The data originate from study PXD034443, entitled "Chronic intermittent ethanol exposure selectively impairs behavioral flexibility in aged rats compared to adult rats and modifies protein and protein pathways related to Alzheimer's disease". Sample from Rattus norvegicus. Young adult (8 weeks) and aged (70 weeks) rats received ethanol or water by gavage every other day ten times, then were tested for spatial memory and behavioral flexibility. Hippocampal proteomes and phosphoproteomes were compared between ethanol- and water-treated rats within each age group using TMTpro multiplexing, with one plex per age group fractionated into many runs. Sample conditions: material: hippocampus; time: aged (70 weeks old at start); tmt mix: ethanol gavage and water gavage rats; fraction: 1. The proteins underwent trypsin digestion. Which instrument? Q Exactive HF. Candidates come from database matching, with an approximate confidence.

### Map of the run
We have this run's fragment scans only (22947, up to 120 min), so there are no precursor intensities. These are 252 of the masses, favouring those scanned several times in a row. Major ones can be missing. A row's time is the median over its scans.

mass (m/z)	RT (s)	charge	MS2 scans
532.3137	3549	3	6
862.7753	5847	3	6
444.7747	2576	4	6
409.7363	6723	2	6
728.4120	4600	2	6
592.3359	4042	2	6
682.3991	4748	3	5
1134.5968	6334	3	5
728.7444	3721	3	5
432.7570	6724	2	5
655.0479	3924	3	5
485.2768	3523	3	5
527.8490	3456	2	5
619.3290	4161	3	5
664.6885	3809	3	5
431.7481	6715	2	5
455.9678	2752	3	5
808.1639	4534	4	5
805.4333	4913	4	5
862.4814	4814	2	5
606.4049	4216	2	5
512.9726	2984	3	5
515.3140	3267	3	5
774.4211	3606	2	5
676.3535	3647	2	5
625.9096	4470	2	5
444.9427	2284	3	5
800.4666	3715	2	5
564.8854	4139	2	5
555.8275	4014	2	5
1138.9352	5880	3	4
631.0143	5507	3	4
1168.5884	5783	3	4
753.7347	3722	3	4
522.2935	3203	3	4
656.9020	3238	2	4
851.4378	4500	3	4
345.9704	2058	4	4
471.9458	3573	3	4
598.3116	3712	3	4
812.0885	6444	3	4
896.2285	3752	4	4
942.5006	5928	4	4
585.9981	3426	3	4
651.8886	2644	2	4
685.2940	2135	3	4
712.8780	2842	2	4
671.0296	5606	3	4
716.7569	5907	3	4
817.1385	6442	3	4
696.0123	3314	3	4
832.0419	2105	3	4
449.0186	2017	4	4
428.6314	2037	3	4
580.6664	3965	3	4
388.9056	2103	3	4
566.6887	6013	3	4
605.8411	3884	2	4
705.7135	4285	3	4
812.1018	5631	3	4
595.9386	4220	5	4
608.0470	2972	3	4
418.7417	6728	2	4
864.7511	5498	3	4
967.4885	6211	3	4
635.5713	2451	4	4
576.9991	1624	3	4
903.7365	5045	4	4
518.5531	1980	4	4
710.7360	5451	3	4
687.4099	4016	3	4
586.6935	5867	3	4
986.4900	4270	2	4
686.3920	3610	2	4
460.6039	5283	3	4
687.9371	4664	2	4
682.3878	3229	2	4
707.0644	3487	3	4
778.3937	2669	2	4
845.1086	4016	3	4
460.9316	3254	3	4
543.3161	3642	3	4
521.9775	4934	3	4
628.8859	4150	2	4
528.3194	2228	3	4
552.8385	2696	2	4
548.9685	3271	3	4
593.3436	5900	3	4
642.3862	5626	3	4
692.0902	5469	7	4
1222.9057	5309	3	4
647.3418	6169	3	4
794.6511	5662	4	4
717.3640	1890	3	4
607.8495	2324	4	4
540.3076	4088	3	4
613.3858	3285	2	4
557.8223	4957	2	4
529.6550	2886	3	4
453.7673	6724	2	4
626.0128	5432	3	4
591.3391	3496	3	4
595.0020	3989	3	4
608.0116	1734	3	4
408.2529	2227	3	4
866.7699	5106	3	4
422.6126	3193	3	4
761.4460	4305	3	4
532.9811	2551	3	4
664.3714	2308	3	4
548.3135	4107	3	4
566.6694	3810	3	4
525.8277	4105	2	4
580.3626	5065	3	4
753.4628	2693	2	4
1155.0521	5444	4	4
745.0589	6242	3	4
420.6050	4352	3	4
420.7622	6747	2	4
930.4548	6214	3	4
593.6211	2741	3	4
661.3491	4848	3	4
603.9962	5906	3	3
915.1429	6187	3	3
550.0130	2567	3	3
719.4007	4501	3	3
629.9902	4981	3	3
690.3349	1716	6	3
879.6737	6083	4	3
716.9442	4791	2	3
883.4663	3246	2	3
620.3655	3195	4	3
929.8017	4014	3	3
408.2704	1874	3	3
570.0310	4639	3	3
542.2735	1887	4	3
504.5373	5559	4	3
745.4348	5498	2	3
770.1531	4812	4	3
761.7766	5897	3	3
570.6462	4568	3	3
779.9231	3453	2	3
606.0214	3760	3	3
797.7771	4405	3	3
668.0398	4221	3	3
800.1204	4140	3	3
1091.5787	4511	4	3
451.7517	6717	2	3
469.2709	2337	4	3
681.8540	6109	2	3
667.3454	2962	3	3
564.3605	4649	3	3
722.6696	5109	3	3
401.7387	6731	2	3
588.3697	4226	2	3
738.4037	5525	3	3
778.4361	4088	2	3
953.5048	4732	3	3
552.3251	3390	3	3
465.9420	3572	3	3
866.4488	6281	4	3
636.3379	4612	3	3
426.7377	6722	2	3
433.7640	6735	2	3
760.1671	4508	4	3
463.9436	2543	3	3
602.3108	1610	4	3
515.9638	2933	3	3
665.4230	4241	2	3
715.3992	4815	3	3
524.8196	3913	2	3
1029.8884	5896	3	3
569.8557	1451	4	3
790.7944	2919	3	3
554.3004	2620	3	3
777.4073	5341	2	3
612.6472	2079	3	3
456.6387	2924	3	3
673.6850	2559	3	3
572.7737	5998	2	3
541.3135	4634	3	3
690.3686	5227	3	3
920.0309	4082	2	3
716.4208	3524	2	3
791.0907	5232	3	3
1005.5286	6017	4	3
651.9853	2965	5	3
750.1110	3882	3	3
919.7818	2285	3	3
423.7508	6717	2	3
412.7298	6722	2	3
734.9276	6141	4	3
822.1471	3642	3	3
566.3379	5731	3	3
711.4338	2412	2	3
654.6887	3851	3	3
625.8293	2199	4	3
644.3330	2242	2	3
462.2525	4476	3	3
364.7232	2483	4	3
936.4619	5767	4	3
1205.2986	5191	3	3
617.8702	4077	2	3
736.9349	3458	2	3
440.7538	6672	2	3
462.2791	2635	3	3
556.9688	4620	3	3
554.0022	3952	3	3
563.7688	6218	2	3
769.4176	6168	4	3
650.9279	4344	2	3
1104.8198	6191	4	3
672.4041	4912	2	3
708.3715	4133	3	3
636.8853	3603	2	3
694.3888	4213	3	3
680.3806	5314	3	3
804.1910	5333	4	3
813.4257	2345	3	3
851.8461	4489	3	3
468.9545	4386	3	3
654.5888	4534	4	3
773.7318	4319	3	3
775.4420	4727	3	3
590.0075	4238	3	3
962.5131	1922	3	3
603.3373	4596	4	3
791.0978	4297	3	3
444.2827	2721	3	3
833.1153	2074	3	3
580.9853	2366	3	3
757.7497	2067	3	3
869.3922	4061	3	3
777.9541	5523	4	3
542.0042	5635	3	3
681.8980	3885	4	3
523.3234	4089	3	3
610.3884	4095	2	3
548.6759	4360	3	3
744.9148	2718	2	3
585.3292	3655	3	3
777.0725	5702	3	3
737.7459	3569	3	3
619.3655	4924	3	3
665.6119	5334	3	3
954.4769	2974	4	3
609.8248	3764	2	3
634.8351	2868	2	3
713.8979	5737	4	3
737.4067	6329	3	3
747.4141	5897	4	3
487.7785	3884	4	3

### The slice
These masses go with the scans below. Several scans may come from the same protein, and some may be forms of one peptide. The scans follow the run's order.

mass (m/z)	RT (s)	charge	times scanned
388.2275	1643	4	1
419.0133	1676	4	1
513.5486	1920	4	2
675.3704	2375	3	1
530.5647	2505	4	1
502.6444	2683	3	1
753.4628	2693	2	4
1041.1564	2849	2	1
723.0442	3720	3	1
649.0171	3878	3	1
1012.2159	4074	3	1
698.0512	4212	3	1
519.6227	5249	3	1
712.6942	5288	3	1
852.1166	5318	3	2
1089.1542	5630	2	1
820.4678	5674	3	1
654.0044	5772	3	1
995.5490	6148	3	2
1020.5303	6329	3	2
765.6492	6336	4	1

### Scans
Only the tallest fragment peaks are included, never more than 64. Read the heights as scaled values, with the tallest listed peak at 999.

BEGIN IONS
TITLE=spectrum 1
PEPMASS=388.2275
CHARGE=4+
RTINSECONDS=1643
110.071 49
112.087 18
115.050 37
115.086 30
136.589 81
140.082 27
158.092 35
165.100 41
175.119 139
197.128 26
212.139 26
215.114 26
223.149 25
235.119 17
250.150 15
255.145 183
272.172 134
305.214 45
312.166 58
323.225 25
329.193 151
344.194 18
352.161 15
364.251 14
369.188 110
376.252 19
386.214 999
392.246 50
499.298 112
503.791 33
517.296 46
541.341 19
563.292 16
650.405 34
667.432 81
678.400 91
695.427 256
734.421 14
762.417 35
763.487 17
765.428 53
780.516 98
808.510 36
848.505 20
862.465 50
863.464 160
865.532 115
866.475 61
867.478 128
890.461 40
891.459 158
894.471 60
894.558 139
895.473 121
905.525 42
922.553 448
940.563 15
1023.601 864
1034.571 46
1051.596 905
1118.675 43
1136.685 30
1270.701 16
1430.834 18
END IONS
Labelled peaks: 175.119 -> y_1; 272.172 -> y_2; 136.589 -> y_2++; 329.193 -> y_3; 165.100 -> y_3++; 386.214 -> y_4; 499.298 -> y_5; 250.150 -> y_5++; 695.427 -> b_3; 808.510 -> b_4; 865.532 -> b_5; 922.553 -> b_6; 1051.596 -> b_7; 158.092 -> y_1-NH3; 255.145 -> y_2-NH3; 312.166 -> y_3-NH3; 369.188 -> y_4-NH3; 541.341 -> b_2-NH3; 678.400 -> b_3-NH3; 848.505 -> b_5-NH3; 905.525 -> b_6-NH3; 1034.571 -> b_7-NH3; 517.296 -> b_7-H2O++; 667.432 -> a_3; 780.516 -> a_4; 894.558 -> a_6; 1023.601 -> a_7; 115.050 -> GG internal; 235.119 -> PH internal; 110.071 -> H immonium; 112.087 -> R-NH3 immonium; 305.214 -> cleaved tag
Putative IDs: {"(+304.21)-RPHIGGELGGPR": "highly likely, 90%", "(+304.21)-RPHLGGELGGPR": "less likely, 5%"}

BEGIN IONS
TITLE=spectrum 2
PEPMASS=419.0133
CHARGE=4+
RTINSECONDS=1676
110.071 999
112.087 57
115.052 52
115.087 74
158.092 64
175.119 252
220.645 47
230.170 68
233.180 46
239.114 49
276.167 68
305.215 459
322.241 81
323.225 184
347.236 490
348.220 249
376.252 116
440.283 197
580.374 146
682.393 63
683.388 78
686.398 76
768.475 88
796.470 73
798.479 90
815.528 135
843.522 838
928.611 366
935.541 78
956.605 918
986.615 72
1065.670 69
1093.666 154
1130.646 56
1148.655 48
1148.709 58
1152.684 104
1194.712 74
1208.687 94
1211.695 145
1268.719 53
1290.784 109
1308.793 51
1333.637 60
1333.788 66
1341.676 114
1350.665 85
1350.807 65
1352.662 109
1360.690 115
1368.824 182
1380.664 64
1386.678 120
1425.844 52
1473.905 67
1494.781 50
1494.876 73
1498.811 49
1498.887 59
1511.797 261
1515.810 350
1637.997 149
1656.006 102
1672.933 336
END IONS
Labelled peaks: no assignments
Putative IDs: unknown

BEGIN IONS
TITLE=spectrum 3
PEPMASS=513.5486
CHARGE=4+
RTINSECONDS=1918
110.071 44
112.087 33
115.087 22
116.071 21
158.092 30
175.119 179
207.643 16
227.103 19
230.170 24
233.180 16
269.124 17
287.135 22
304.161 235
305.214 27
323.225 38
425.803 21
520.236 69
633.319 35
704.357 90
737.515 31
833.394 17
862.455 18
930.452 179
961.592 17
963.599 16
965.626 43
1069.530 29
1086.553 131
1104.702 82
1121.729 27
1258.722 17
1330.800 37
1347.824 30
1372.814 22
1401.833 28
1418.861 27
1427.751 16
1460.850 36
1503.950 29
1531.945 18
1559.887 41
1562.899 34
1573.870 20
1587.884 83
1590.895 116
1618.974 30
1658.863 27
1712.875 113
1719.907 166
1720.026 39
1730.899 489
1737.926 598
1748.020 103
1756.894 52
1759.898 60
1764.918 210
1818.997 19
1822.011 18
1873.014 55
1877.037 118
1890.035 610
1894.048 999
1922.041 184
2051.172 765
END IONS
Labelled peaks: 175.119 -> y_1; 304.161 -> y_2; 520.236 -> y_4; 633.319 -> y_5; 704.357 -> y_6; 833.394 -> y_7; 930.452 -> y_8; 1086.553 -> y_9; 737.515 -> b_1; 425.803 -> b_2++; 965.626 -> b_3; 1121.729 -> b_4; 1347.824 -> b_6; 1418.861 -> b_7; 1531.945 -> b_8; 1618.974 -> b_9; 1748.020 -> b_10; 158.092 -> y_1-NH3; 287.135 -> y_2-NH3; 1069.530 -> y_9-NH3; 1104.702 -> b_4-NH3; 1330.800 -> b_6-NH3; 1401.833 -> b_7-NH3; 1503.950 -> a_8; 1720.026 -> a_10; 2051.172 -> prec; 112.087 -> R-NH3 immonium; 305.214 -> cleaved tag
Putative IDs: {"(+304.21)-K(+304.21)IDRPEAISEER": "almost certain, 99%"}

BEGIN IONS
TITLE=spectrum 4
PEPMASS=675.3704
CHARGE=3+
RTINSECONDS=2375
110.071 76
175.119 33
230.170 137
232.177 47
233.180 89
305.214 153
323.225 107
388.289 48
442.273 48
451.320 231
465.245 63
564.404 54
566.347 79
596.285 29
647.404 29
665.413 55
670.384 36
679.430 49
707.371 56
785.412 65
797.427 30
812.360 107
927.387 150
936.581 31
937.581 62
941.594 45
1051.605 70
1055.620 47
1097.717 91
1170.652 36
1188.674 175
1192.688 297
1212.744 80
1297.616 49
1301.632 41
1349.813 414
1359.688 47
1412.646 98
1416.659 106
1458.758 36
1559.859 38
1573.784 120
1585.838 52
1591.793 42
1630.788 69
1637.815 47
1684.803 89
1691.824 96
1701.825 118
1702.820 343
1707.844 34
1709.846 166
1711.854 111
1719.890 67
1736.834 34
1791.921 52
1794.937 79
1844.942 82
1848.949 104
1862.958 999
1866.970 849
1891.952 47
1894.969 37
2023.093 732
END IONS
Labelled peaks: 451.320 -> y_1; 566.347 -> y_2; 665.413 -> y_3; 1097.717 -> y_4; 1212.744 -> y_5; 1559.859 -> y_8; 465.245 -> b_1; 596.285 -> b_2; 812.360 -> b_4; 927.387 -> b_5; 1359.688 -> b_6; 1458.758 -> b_7; 1573.784 -> b_8; 647.404 -> y_3-H2O; 305.214 -> cleaved tag
Putative IDs: {"(+304.21)-C(+57.02)MTDDK(+304.21)VDK(+304.21)": "highly likely, 90%"}

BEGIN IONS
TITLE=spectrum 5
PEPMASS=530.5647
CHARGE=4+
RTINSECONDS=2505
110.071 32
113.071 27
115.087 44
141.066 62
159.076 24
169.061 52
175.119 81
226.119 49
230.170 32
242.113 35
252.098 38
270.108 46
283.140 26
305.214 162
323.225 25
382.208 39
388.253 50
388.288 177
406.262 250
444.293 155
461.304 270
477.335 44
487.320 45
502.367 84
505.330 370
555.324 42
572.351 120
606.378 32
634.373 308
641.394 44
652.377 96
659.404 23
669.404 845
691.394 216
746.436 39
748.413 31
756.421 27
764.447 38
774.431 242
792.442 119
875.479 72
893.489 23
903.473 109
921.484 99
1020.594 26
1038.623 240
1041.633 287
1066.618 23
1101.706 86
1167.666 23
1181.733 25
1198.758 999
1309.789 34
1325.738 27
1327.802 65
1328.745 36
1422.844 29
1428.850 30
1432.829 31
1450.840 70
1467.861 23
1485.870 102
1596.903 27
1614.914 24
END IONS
Labelled peaks: 175.119 -> y_1; 444.293 -> y_4; 572.351 -> y_5; 669.404 -> y_6; 1101.706 -> y_7; 1198.758 -> y_8; 1327.802 -> y_9; 1428.850 -> y_10; 1485.870 -> y_11; 1614.914 -> y_12; 406.262 -> b_1; 505.330 -> b_2; 634.373 -> b_3; 691.394 -> b_4; 792.442 -> b_5; 921.484 -> b_6; 1450.840 -> b_8; 555.324 -> y_5-NH3; 652.377 -> y_6-NH3; 1181.733 -> y_8-NH3; 1309.789 -> y_9-H2O; 1467.861 -> y_11-H2O; 1596.903 -> y_12-H2O; 487.320 -> b_2-H2O; 774.431 -> b_5-H2O; 903.473 -> b_6-H2O; 1432.829 -> b_8-H2O; 477.335 -> a_2; 606.378 -> a_3; 764.447 -> a_5; 893.489 -> a_6; 1422.844 -> a_8; 141.066 -> GT-H2O internal; 159.076 -> GT internal; 226.119 -> PQ internal; 283.140 -> PQG internal; 382.208 -> PQGV internal; 641.394 -> EPK(+304.21)-H2O internal; 659.404 -> EPK(+304.21) internal; 305.214 -> cleaved tag
Putative IDs: {"(+304.21)-TVEGTEPK(+304.21)PQGVIR": "almost certain, 99%"}

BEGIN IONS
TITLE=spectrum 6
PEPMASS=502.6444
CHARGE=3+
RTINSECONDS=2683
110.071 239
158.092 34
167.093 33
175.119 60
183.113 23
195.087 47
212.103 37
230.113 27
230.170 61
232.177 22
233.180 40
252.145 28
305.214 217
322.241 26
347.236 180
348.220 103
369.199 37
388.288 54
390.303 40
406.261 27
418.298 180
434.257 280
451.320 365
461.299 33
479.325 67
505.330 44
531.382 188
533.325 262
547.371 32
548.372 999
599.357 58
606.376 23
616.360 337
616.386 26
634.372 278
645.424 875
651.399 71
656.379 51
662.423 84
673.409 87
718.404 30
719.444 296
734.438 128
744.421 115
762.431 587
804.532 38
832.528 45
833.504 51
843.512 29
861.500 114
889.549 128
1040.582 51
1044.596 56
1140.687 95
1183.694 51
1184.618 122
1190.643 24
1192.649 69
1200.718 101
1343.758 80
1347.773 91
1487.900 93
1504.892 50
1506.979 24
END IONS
Labelled peaks: 451.320 -> y_1; 548.372 -> y_2; 645.424 -> y_3; 434.257 -> b_1; 533.325 -> b_2; 634.372 -> b_3; 762.431 -> b_4; 861.500 -> b_5; 616.360 -> b_3-H2O; 744.421 -> b_4-H2O; 406.261 -> a_1; 505.330 -> a_2; 606.376 -> a_3; 734.438 -> a_4; 833.504 -> a_5; 212.103 -> TQ-H2O internal; 230.113 -> TQ internal; 305.214 -> cleaved tag
Putative IDs: {"(+304.21)-EVTQVPPK(+304.21)": "almost certain, 99%"}

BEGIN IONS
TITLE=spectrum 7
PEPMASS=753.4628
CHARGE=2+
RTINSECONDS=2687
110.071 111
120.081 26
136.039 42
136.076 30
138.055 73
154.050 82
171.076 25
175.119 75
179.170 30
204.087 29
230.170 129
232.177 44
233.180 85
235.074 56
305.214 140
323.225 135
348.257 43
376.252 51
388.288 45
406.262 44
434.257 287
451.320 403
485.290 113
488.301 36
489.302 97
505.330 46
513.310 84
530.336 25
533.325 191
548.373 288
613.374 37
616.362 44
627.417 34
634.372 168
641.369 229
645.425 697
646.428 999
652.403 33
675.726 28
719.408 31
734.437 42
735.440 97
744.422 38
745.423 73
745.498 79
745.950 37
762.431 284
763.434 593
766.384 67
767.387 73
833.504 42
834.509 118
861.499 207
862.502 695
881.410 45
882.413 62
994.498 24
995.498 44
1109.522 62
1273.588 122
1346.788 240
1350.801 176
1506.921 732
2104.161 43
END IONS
The same neutral mass as scan 6, at another charge and at about the same time. The peaks in common include scan 6's b_1, b_2, b_3, b_4, b_5, y_1, y_2 and y_3.
Labelled peaks: 451.320 -> y_1; 548.373 -> y_2; 645.425 -> y_3; 434.257 -> b_1; 533.325 -> b_2; 634.372 -> b_3; 762.431 -> b_4; 861.499 -> b_5; 627.417 -> y_3-H2O; 616.362 -> b_3-H2O; 744.422 -> b_4-H2O; 406.262 -> a_1; 505.330 -> a_2; 734.437 -> a_4; 833.504 -> a_5; 305.214 -> cleaved tag
Putative IDs: {"(+304.21)-EVTQVPPK(+304.21)": "almost certain, 99%"}

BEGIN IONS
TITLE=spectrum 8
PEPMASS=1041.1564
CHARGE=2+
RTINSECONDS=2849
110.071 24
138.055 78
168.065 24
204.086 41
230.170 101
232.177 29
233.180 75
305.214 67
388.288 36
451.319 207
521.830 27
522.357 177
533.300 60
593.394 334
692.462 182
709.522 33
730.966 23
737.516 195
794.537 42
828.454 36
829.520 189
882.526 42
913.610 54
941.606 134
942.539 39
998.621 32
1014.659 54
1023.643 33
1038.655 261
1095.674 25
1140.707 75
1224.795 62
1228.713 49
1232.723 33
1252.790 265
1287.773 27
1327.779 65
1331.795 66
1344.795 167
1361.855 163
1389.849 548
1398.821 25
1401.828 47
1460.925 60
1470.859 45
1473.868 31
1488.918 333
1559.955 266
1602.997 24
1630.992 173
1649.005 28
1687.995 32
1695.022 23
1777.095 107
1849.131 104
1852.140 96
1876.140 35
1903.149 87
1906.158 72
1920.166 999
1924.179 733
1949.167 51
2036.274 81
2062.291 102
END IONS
Labelled peaks: 451.319 -> y_1; 522.357 -> y_2; 593.394 -> y_3; 692.462 -> y_4; 829.520 -> y_5; 1140.707 -> y_8; 1287.773 -> y_9; 1344.795 -> y_10; 737.516 -> b_1; 794.537 -> b_2; 941.606 -> b_3; 1252.790 -> b_6; 1389.849 -> b_7; 1488.918 -> b_8; 1559.955 -> b_9; 1630.992 -> b_10; 1327.779 -> y_10-NH3; 709.522 -> a_1; 913.610 -> a_3; 1224.795 -> a_6; 1361.855 -> a_7; 1460.925 -> a_8; 1602.997 -> a_10; 110.071 -> H immonium; 305.214 -> cleaved tag
Putative IDs: {"(+304.21)-K(+304.21)GFTPLHVAAK(+304.21)": "almost certain, 99%"}

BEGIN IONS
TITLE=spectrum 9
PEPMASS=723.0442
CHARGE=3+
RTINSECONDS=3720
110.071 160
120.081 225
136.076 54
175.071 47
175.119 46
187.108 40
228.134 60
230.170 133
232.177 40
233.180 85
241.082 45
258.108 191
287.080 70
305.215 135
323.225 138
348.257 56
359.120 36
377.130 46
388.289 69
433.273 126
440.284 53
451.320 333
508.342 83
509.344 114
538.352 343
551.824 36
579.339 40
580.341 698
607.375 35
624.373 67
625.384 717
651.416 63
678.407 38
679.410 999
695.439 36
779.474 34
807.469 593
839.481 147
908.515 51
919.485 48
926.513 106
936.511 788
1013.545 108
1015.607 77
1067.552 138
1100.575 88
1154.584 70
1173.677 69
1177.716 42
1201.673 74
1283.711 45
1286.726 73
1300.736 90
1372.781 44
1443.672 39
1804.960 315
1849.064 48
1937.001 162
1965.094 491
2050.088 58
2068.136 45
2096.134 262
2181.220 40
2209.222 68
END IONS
Labelled peaks: 451.320 -> y_1; 538.352 -> y_2; 625.384 -> y_3; 839.481 -> y_5; 926.513 -> y_6; 1013.545 -> y_7; 1100.575 -> y_8; 433.273 -> b_2; 580.341 -> b_3; 679.410 -> b_4; 807.469 -> b_5; 936.511 -> b_6; 1067.552 -> b_7; 1154.584 -> b_8; 1443.672 -> b_11; 607.375 -> y_3-H2O; 919.485 -> b_6-NH3; 651.416 -> a_4; 779.474 -> a_5; 908.515 -> a_6; 175.071 -> SS internal; 187.108 -> VS internal; 228.134 -> VQ internal; 258.108 -> QE internal; 377.130 -> SSSD internal; 120.081 -> F immonium; 305.215 -> cleaved tag
Putative IDs: {"(+304.21)-GAFVQEMSSSDVSSK(+304.21)": "almost certain, 99%"}

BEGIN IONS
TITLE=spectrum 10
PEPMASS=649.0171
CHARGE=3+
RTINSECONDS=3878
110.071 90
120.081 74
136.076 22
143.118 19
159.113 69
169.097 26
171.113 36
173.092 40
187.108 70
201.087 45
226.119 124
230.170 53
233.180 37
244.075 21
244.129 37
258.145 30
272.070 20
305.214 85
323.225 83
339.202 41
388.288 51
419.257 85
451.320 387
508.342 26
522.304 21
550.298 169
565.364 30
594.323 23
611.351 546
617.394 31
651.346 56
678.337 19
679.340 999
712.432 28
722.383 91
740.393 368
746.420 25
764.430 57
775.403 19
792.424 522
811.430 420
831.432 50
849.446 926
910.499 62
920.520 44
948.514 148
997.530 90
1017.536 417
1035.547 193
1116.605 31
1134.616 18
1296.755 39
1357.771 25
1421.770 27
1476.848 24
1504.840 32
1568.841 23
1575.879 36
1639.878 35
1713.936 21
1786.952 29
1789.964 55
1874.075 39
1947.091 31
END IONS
Labelled peaks: 451.320 -> y_1; 611.351 -> y_2; 740.393 -> y_3; 811.430 -> y_4; 910.499 -> y_5; 997.530 -> y_6; 419.257 -> b_1; 550.298 -> b_2; 679.340 -> b_3; 792.424 -> b_4; 849.446 -> b_5; 948.514 -> b_6; 1035.547 -> b_7; 1134.616 -> b_8; 594.323 -> y_2-NH3; 722.383 -> y_3-H2O; 775.403 -> b_4-NH3; 831.432 -> b_5-H2O; 1017.536 -> b_7-H2O; 1116.605 -> b_8-H2O; 522.304 -> a_2; 651.346 -> a_3; 764.430 -> a_4; 920.520 -> a_6; 143.118 -> IG-CO internal; 159.113 -> VS-CO internal; 169.097 -> VS-H2O internal; 171.113 -> IG internal; 173.092 -> AE-CO internal; 187.108 -> VS internal; 201.087 -> AE internal; 226.119 -> GVS-H2O internal; 244.129 -> GVS internal; 258.145 -> SVA internal; 305.214 -> cleaved tag
Putative IDs: {"(+304.21)-NMEIGVSVAEC(+57.02)K(+304.21)": "almost certain, 99%"}

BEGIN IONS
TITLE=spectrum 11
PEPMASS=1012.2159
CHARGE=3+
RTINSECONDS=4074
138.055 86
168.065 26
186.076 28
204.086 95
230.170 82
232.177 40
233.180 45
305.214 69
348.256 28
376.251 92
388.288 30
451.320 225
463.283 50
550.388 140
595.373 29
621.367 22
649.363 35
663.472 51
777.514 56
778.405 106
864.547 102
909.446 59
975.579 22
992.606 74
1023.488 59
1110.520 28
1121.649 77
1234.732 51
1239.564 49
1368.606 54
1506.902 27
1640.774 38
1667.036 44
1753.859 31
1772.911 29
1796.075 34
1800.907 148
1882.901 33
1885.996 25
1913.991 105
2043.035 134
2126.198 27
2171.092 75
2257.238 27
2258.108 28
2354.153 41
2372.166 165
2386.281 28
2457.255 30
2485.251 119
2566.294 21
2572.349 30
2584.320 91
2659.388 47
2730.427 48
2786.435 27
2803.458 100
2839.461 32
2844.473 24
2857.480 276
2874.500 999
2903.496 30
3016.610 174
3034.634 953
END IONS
Labelled peaks: 451.320 -> y_1; 550.388 -> y_2; 663.472 -> y_3; 777.514 -> y_4; 864.547 -> y_5; 992.606 -> y_6; 1121.649 -> y_7; 1234.732 -> y_8; 1667.036 -> y_9; 1796.075 -> y_10; 2126.198 -> y_13; 2257.238 -> y_14; 2386.281 -> y_15; 2572.349 -> y_16; 2659.388 -> y_17; 376.251 -> b_1; 463.283 -> b_2; 649.363 -> b_3; 778.405 -> b_4; 909.446 -> b_5; 1023.488 -> b_6; 1110.520 -> b_7; 1239.564 -> b_8; 1368.606 -> b_9; 1800.907 -> b_10; 1913.991 -> b_11; 2043.035 -> b_12; 2171.092 -> b_13; 2258.108 -> b_14; 2372.166 -> b_15; 2485.251 -> b_16; 2584.320 -> b_17; 975.579 -> y_6-NH3; 2354.153 -> b_15-H2O; 2566.294 -> b_17-H2O; 348.256 -> a_1; 621.367 -> a_3; 1772.911 -> a_10; 1885.996 -> a_11; 2457.255 -> a_16; 3034.634 -> prec; 305.214 -> cleaved tag
Putative IDs: {"(+304.21)-ASWEMNSEEK(+304.21)LEQSNIVK(+304.21)": "almost certain, 99%"}

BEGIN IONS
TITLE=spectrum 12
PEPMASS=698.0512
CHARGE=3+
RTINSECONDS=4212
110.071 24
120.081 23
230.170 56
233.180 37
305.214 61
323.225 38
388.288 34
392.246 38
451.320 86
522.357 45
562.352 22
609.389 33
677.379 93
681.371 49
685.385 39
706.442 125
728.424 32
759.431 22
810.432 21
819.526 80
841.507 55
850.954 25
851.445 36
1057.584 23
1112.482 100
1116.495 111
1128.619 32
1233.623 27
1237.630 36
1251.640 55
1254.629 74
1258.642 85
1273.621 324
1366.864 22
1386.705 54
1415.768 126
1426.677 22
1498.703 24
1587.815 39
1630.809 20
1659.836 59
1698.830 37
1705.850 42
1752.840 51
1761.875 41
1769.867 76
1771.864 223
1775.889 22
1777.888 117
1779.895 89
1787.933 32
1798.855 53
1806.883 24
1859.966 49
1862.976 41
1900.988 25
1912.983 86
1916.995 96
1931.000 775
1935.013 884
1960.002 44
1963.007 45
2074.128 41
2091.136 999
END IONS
Labelled peaks: 451.320 -> y_1; 522.357 -> y_2; 609.389 -> y_3; 706.442 -> y_4; 819.526 -> y_5; 1057.584 -> y_7; 1128.619 -> y_8; 1415.768 -> y_11; 1587.815 -> y_13; 850.954 -> y_14++; 392.246 -> b_1; 562.352 -> b_3; 677.379 -> b_4; 851.445 -> b_6; 1273.621 -> b_10; 1386.705 -> b_11; 305.214 -> cleaved tag
Putative IDs: {"(+304.21)-SLGDSSLATDLPSAK(+304.21) + a sodium ion in place of a proton (+21.982 Da) (site open)": "highly likely, 90%"}

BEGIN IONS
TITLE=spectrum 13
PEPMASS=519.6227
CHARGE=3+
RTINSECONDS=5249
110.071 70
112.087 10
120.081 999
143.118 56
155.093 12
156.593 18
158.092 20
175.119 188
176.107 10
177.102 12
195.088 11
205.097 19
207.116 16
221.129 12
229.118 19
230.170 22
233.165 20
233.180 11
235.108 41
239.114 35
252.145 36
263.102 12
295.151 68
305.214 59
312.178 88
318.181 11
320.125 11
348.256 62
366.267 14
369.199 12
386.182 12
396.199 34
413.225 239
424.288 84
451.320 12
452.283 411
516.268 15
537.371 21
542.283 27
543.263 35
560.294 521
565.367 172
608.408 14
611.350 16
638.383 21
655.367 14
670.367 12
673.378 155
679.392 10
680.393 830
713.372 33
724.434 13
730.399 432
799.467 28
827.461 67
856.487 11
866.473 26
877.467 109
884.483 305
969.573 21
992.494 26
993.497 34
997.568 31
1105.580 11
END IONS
Labelled peaks: 175.119 -> y_1; 312.178 -> y_2; 156.593 -> y_2++; 413.225 -> y_3; 207.116 -> y_3++; 560.294 -> y_4; 673.378 -> y_5; 730.399 -> y_6; 877.467 -> y_7; 992.494 -> y_8; 1105.580 -> y_9; 369.199 -> y_9+++; 452.283 -> b_1; 565.367 -> b_2; 680.393 -> b_3; 827.461 -> b_4; 884.483 -> b_5; 997.568 -> b_6; 158.092 -> y_1-NH3; 295.151 -> y_2-NH3; 396.199 -> y_3-NH3; 542.283 -> y_4-H2O; 543.263 -> y_4-NH3; 655.367 -> y_5-H2O; 713.372 -> y_6-NH3; 866.473 -> b_5-H2O; 424.288 -> a_1; 537.371 -> a_2; 799.467 -> a_4; 856.487 -> a_5; 969.573 -> a_6; 177.102 -> FG-CO internal; 205.097 -> FG internal; 229.118 -> LD internal; 235.108 -> DF-CO internal; 239.114 -> TH internal; 263.102 -> DF internal; 318.181 -> FGL internal; 320.125 -> DFG internal; 386.182 -> FTH internal; 110.071 -> H immonium; 112.087 -> R-NH3 immonium; 120.081 -> F immonium; 305.214 -> cleaved tag
Putative IDs: {"(+304.21)-FLDFGLFTHR": "almost certain, 99%"}

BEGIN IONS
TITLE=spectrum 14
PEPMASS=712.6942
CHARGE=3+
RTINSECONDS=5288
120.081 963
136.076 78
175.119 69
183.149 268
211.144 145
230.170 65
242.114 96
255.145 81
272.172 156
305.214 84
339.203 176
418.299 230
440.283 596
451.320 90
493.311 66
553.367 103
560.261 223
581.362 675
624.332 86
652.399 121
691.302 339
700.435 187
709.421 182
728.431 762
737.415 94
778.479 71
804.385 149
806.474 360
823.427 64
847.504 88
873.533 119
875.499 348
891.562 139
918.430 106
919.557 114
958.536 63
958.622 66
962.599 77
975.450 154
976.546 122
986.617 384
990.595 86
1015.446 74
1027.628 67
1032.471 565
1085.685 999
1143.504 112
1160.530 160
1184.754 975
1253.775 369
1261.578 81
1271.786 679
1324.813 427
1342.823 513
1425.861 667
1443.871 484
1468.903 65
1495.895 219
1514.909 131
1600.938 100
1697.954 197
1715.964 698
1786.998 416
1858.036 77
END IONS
Labelled peaks: 175.119 -> y_1; 272.172 -> y_2; 560.261 -> y_4; 691.302 -> y_5; 804.385 -> y_6; 918.430 -> y_7; 975.450 -> y_8; 1032.471 -> y_9; 1160.530 -> y_10; 1261.578 -> y_11; 418.299 -> b_1; 581.362 -> b_2; 728.431 -> b_3; 875.499 -> b_4; 976.546 -> b_5; 255.145 -> y_2-NH3; 1015.446 -> y_9-NH3; 1143.504 -> y_10-NH3; 958.536 -> b_5-H2O; 553.367 -> a_2; 700.435 -> a_3; 847.504 -> a_4; 120.081 -> F immonium; 136.076 -> Y immonium; 305.214 -> cleaved tag
Putative IDs: {"(+304.21)-LYFFTQGGNLMC(+57.02)QPR": "almost certain, 99%"}

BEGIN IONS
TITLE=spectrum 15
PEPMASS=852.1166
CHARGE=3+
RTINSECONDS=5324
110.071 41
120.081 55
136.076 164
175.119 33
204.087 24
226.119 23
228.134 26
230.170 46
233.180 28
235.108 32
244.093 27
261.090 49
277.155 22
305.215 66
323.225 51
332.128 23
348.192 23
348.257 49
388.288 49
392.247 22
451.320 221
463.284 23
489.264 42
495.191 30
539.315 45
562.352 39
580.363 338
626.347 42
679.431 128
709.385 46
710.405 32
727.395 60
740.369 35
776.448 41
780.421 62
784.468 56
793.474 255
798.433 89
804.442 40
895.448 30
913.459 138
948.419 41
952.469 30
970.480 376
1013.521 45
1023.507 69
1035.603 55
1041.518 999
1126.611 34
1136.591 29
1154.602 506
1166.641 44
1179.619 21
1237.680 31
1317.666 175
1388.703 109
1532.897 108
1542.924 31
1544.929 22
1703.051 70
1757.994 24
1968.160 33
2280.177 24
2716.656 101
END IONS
Labelled peaks: 451.320 -> y_1; 580.363 -> y_2; 679.431 -> y_3; 793.474 -> y_4; 1035.603 -> y_6; 1166.641 -> y_7; 1237.680 -> y_8; 392.247 -> b_1; 539.315 -> b_2; 626.347 -> b_3; 727.395 -> b_4; 798.433 -> b_5; 913.459 -> b_6; 970.480 -> b_7; 1041.518 -> b_8; 1154.602 -> b_9; 1317.666 -> b_10; 1388.703 -> b_11; 562.352 -> y_2-H2O; 776.448 -> y_4-NH3; 709.385 -> b_4-H2O; 780.421 -> b_5-H2O; 895.448 -> b_6-H2O; 952.469 -> b_7-H2O; 1023.507 -> b_8-H2O; 1136.591 -> b_9-H2O; 1013.521 -> a_8; 1126.611 -> a_9; 228.134 -> IN internal; 235.108 -> FS internal; 244.093 -> ADG internal; 261.090 -> ME internal; 277.155 -> IY internal; 332.128 -> AME internal; 348.192 -> AIY internal; 495.191 -> YAME internal; 120.081 -> F immonium; 136.076 -> Y immonium; 305.215 -> cleaved tag
Putative IDs: {"(+304.21)-SFSTADGAIYAMEINVEK(+304.21)": "almost certain, 99%"}

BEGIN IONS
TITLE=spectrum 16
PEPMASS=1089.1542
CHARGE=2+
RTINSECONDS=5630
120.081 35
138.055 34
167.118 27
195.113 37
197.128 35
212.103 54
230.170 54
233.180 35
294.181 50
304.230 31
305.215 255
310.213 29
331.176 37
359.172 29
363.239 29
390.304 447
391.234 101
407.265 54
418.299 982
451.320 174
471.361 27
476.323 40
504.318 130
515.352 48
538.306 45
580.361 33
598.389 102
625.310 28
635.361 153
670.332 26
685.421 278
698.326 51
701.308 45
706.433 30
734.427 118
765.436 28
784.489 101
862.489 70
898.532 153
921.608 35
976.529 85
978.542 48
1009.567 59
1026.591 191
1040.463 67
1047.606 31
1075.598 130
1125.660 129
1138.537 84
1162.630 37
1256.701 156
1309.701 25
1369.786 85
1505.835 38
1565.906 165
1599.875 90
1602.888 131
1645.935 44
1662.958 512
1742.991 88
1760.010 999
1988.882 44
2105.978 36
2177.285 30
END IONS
Labelled peaks: 451.320 -> y_1; 598.389 -> y_2; 685.421 -> y_3; 784.489 -> y_4; 898.532 -> y_5; 1026.591 -> y_6; 1125.660 -> y_7; 1256.701 -> y_8; 1369.786 -> y_9; 1565.906 -> y_11; 1662.958 -> y_12; 1760.010 -> y_13; 418.299 -> b_1; 515.352 -> b_2; 921.608 -> b_6; 1009.567 -> y_6-NH3; 1645.935 -> y_12-NH3; 1742.991 -> y_13-NH3; 390.304 -> a_1; 167.118 -> PP-CO internal; 195.113 -> PP internal; 197.128 -> PV internal; 294.181 -> PPV internal; 310.213 -> PVI internal; 391.234 -> PPPV internal; 407.265 -> PPVI internal; 504.318 -> PPPVI internal; 538.306 -> PPVIM internal; 635.361 -> PPPVIM internal; 120.081 -> F immonium; 305.215 -> cleaved tag
Putative IDs: {"(+304.21)-IPPPVIMVQNVSFK(+304.21)": "almost certain, 99%"}

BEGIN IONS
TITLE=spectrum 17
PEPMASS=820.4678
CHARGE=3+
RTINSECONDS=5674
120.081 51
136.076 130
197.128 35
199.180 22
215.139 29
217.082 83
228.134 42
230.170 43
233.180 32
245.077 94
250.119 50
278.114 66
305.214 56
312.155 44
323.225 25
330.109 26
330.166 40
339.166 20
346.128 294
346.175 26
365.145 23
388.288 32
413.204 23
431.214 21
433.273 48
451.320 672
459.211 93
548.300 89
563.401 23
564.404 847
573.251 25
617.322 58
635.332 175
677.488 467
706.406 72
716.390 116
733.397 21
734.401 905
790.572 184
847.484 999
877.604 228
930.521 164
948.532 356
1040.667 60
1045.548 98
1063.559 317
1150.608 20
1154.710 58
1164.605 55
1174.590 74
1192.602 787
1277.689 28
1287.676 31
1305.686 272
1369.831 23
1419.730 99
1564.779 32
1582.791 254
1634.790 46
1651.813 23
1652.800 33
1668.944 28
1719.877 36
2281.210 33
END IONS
Labelled peaks: 451.320 -> y_1; 564.404 -> y_2; 677.488 -> y_3; 790.572 -> y_4; 877.604 -> y_5; 1040.667 -> y_6; 1154.710 -> y_7; 433.273 -> b_1; 548.300 -> b_2; 635.332 -> b_3; 734.401 -> b_4; 847.484 -> b_5; 948.532 -> b_6; 1063.559 -> b_7; 1192.602 -> b_8; 1305.686 -> b_9; 1419.730 -> b_10; 1582.791 -> b_11; 617.322 -> b_3-H2O; 716.390 -> b_4-H2O; 930.521 -> b_6-H2O; 1045.548 -> b_7-H2O; 1174.590 -> b_8-H2O; 1287.676 -> b_9-H2O; 1564.779 -> b_11-H2O; 1651.813 -> b_12-H2O; 1652.800 -> b_12-NH3; 706.406 -> a_4; 1164.605 -> a_8; 1277.689 -> a_9; 197.128 -> IT-H2O internal; 215.139 -> IT internal; 217.082 -> TD internal; 228.134 -> IN internal; 245.077 -> DE internal; 250.119 -> NY-CO internal; 278.114 -> NY internal; 312.155 -> ITD-H2O internal; 330.166 -> ITD internal; 365.145 -> NYS internal; 459.211 -> ITDE internal; 136.076 -> Y immonium; 305.214 -> cleaved tag
Putative IDs: {"(+304.21)-QDSVITDEINYSLILK(+304.21)": "almost certain, 99%"}

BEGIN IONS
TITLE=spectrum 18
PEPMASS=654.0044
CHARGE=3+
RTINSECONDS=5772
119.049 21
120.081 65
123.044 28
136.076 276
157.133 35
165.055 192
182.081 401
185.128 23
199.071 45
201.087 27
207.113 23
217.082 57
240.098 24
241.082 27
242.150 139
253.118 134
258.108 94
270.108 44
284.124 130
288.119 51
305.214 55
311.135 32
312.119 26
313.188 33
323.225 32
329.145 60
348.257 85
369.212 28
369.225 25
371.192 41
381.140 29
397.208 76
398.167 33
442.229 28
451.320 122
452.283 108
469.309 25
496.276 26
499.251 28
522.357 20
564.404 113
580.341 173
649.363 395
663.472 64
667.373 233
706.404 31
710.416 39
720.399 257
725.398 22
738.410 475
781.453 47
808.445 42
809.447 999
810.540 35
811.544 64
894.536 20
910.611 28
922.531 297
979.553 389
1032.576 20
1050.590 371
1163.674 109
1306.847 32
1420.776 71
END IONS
Labelled peaks: 182.081 -> y_1; 253.118 -> y_2; 452.283 -> b_1; 580.341 -> b_2; 667.373 -> b_3; 738.410 -> b_4; 809.447 -> b_5; 922.531 -> b_6; 979.553 -> b_7; 1050.590 -> b_8; 1163.674 -> b_9; 1420.776 -> b_11; 649.363 -> b_3-H2O; 720.399 -> b_4-H2O; 1032.576 -> b_8-H2O; 710.416 -> a_4; 781.453 -> a_5; 894.536 -> a_6; 157.133 -> AI-CO internal; 185.128 -> AI internal; 199.071 -> SE-H2O internal; 201.087 -> EA internal; 217.082 -> SE internal; 240.098 -> QE-H2O internal; 242.150 -> LQ internal; 258.108 -> QE internal; 270.108 -> EAS-H2O internal; 288.119 -> EAS internal; 311.135 -> QEA-H2O internal; 313.188 -> ALQ internal; 329.145 -> QEA internal; 371.192 -> LQE internal; 442.229 -> ALQE internal; 120.081 -> F immonium; 136.076 -> Y immonium; 305.214 -> cleaved tag
Putative IDs: {"(+304.21)-FQSAAIGALQEASEAY": "almost certain, 99%"}

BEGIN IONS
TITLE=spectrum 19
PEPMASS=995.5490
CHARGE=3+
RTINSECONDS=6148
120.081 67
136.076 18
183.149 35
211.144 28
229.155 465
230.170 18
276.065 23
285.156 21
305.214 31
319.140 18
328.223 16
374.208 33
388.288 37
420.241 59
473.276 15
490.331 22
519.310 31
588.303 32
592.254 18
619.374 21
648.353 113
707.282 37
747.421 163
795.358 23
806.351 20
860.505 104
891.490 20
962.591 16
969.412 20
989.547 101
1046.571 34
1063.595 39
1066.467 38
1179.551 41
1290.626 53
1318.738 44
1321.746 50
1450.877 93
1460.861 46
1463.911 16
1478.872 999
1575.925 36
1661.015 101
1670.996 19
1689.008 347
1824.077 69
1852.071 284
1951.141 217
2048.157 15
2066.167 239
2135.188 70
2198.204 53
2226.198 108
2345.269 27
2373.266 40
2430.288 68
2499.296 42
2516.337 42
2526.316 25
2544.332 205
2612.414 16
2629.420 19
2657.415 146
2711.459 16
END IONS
Labelled peaks: 229.155 -> y_2; 328.223 -> y_3; 420.241 -> b_1; 519.310 -> b_2; 648.353 -> b_3; 747.421 -> b_4; 860.505 -> b_5; 989.547 -> b_6; 1046.571 -> b_7; 1478.872 -> b_8; 1575.925 -> b_9; 1689.008 -> b_10; 1852.071 -> b_11; 1951.141 -> b_12; 2066.167 -> b_13; 2226.198 -> b_14; 2373.266 -> b_15; 2430.288 -> b_16; 2544.332 -> b_17; 2657.415 -> b_18; 211.144 -> y_2-H2O; 1460.861 -> b_8-H2O; 1670.996 -> b_10-H2O; 2048.157 -> b_13-H2O; 2526.316 -> b_17-H2O; 1450.877 -> a_8; 1661.015 -> a_10; 1824.077 -> a_11; 2198.204 -> a_14; 2345.269 -> a_15; 2516.337 -> a_17; 2629.420 -> a_18; 276.065 -> DC(+57.02) internal; 285.156 -> GNL internal; 319.140 -> FGN internal; 374.208 -> PIY internal; 473.276 -> PIYV internal; 490.331 -> GK(+304.21) internal; 588.303 -> PIYVD internal; 619.374 -> EGK(+304.21) internal; 120.081 -> F immonium; 136.076 -> Y immonium; 305.214 -> cleaved tag
Putative IDs: {"(+304.21)-DVEVLEGK(+304.21)PIYVDC(+57.02)FGNLVPL": "almost certain, 99%"}

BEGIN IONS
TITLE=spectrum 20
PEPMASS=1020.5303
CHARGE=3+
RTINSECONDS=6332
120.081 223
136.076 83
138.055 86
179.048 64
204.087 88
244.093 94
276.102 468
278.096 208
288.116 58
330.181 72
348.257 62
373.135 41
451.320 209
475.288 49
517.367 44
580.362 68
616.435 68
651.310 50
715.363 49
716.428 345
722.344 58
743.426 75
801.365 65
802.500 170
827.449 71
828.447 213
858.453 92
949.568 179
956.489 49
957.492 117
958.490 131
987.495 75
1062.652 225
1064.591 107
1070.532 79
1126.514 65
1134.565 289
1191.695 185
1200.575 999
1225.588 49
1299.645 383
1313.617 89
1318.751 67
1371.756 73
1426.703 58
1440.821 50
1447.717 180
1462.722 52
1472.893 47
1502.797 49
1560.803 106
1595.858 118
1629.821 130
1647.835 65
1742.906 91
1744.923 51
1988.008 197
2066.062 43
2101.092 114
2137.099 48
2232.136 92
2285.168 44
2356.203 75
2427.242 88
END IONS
Labelled peaks: 451.320 -> y_1; 580.362 -> y_2; 743.426 -> y_3; 858.453 -> y_4; 987.495 -> y_5; 1134.565 -> y_6; 517.367 -> b_2; 616.435 -> b_3; 802.500 -> b_5; 949.568 -> b_6; 1062.652 -> b_7; 1191.695 -> b_8; 120.081 -> F immonium; 136.076 -> Y immonium
Putative IDs: {"(+304.21)-VLVADFLEQNYDTIFEDYEK(+304.21)": "almost certain, 99%"}

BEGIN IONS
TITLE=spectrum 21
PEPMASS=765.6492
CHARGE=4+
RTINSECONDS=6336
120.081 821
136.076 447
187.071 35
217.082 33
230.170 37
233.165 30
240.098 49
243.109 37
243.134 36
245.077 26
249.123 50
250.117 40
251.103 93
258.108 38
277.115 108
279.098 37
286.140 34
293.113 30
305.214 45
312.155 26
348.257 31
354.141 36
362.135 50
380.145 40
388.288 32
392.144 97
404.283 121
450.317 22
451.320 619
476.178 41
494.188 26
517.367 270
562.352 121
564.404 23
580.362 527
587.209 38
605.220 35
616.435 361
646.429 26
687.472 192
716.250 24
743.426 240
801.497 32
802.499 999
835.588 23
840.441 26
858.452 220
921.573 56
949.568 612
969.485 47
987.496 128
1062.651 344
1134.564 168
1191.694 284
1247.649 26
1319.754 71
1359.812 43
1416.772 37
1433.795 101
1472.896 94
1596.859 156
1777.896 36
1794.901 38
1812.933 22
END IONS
The same neutral mass as scan 20, in a different charge state and at about the same time. Recurring here: that scan's b_7, b_8, y_1, y_2, y_3, y_4, y_5 and y_6.
Labelled peaks: 451.320 -> y_1; 580.362 -> y_2; 743.426 -> y_3; 858.452 -> y_4; 987.496 -> y_5; 1134.564 -> y_6; 1247.649 -> y_7; 404.283 -> b_1; 517.367 -> b_2; 616.435 -> b_3; 687.472 -> b_4; 802.499 -> b_5; 949.568 -> b_6; 1062.651 -> b_7; 1191.694 -> b_8; 1319.754 -> b_9; 1433.795 -> b_10; 1596.859 -> b_11; 1812.933 -> b_13; 562.352 -> y_2-H2O; 840.441 -> y_4-H2O; 969.485 -> y_5-H2O; 1416.772 -> b_10-NH3; 921.573 -> a_6; 187.071 -> AD internal; 217.082 -> DT internal; 240.098 -> EQ-H2O internal; 243.109 -> QN internal; 243.134 -> LE internal; 245.077 -> ED internal; 251.103 -> YD-CO internal; 258.108 -> EQ internal; 279.098 -> YD internal; 286.140 -> VAD internal; 293.113 -> YE internal; 362.135 -> YDT-H2O internal; 380.145 -> YDT internal; 392.144 -> FED internal; 494.188 -> NYDT internal; 120.081 -> F immonium; 136.076 -> Y immonium; 305.214 -> cleaved tag
Putative IDs: {"(+304.21)-VLVADFLEQNYDTIFEDYEK(+304.21)": "almost certain, 99%"}

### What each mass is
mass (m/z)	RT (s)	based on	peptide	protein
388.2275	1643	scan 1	(+304.21)-RPHIGGELGGPR	Slc8a2 (or a close relative)
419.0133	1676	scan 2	unknown	-
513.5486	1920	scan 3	(+304.21)-K(+304.21)IDRPEAISEER	Sar1b
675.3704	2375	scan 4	(+304.21)-C(+57.02)MTDDK(+304.21)VDK(+304.21)	Ank2
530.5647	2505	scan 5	(+304.21)-TVEGTEPK(+304.21)PQGVIR	Ank2
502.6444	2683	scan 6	(+304.21)-EVTQVPPK(+304.21)	Ank2
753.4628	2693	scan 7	(+304.21)-EVTQVPPK(+304.21)	Ank2
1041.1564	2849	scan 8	(+304.21)-K(+304.21)GFTPLHVAAK(+304.21)	Ank2
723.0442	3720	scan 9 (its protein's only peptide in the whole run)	(+304.21)-GAFVQEMSSSDVSSK(+304.21)	Ercc4 (rests on one peptide)
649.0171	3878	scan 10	(+304.21)-NMEIGVSVAEC(+57.02)K(+304.21)	Pakap
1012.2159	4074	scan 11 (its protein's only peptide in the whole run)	(+304.21)-ASWEMNSEEK(+304.21)LEQSNIVK(+304.21)	Fkbp4 (rests on one peptide)
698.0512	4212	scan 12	(+304.21)-SLGDSSLATDLPSAK(+304.21) with a sodium ion in place of a proton (+21.982 Da) (unlocalised)	Ank2
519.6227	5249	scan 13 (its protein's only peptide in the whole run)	(+304.21)-FLDFGLFTHR	Slc16a7 (rests on one peptide)
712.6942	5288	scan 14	(+304.21)-LYFFTQGGNLMC(+57.02)QPR	Appl2
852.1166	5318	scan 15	(+304.21)-SFSTADGAIYAMEINVEK(+304.21)	Pakap
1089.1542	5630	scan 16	(+304.21)-IPPPVIMVQNVSFK(+304.21)	Abcf2
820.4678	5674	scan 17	(+304.21)-QDSVITDEINYSLILK(+304.21)	Gclc
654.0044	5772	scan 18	(+304.21)-FQSAAIGALQEASEAY	H3-3b
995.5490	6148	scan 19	(+304.21)-DVEVLEGK(+304.21)PIYVDC(+57.02)FGNLVPL	Ank2
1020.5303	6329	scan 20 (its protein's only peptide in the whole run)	(+304.21)-VLVADFLEQNYDTIFEDYEK(+304.21)	Cab39l (rests on one peptide)
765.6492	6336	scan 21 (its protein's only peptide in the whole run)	(+304.21)-VLVADFLEQNYDTIFEDYEK(+304.21)	Cab39l (rests on one peptide)

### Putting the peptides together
- Scans 4, 5, 6, 7, 8, 12 and 19: 6 peptides of Ankyrin 2 (Ank2, A0A0G2KAS9). These scans cover residues 577-587, 1363-1371, 1387-1407, 2323-2330, 2403-2416 and 3990-4004 of its 4013 residues.
- Scans 10 and 15: 2 peptides of Paralemmin A kinase anchor protein (Pakap, A0A8I6A5A3). These scans cover residues 127-144 and 429-440 of its 1299 residues.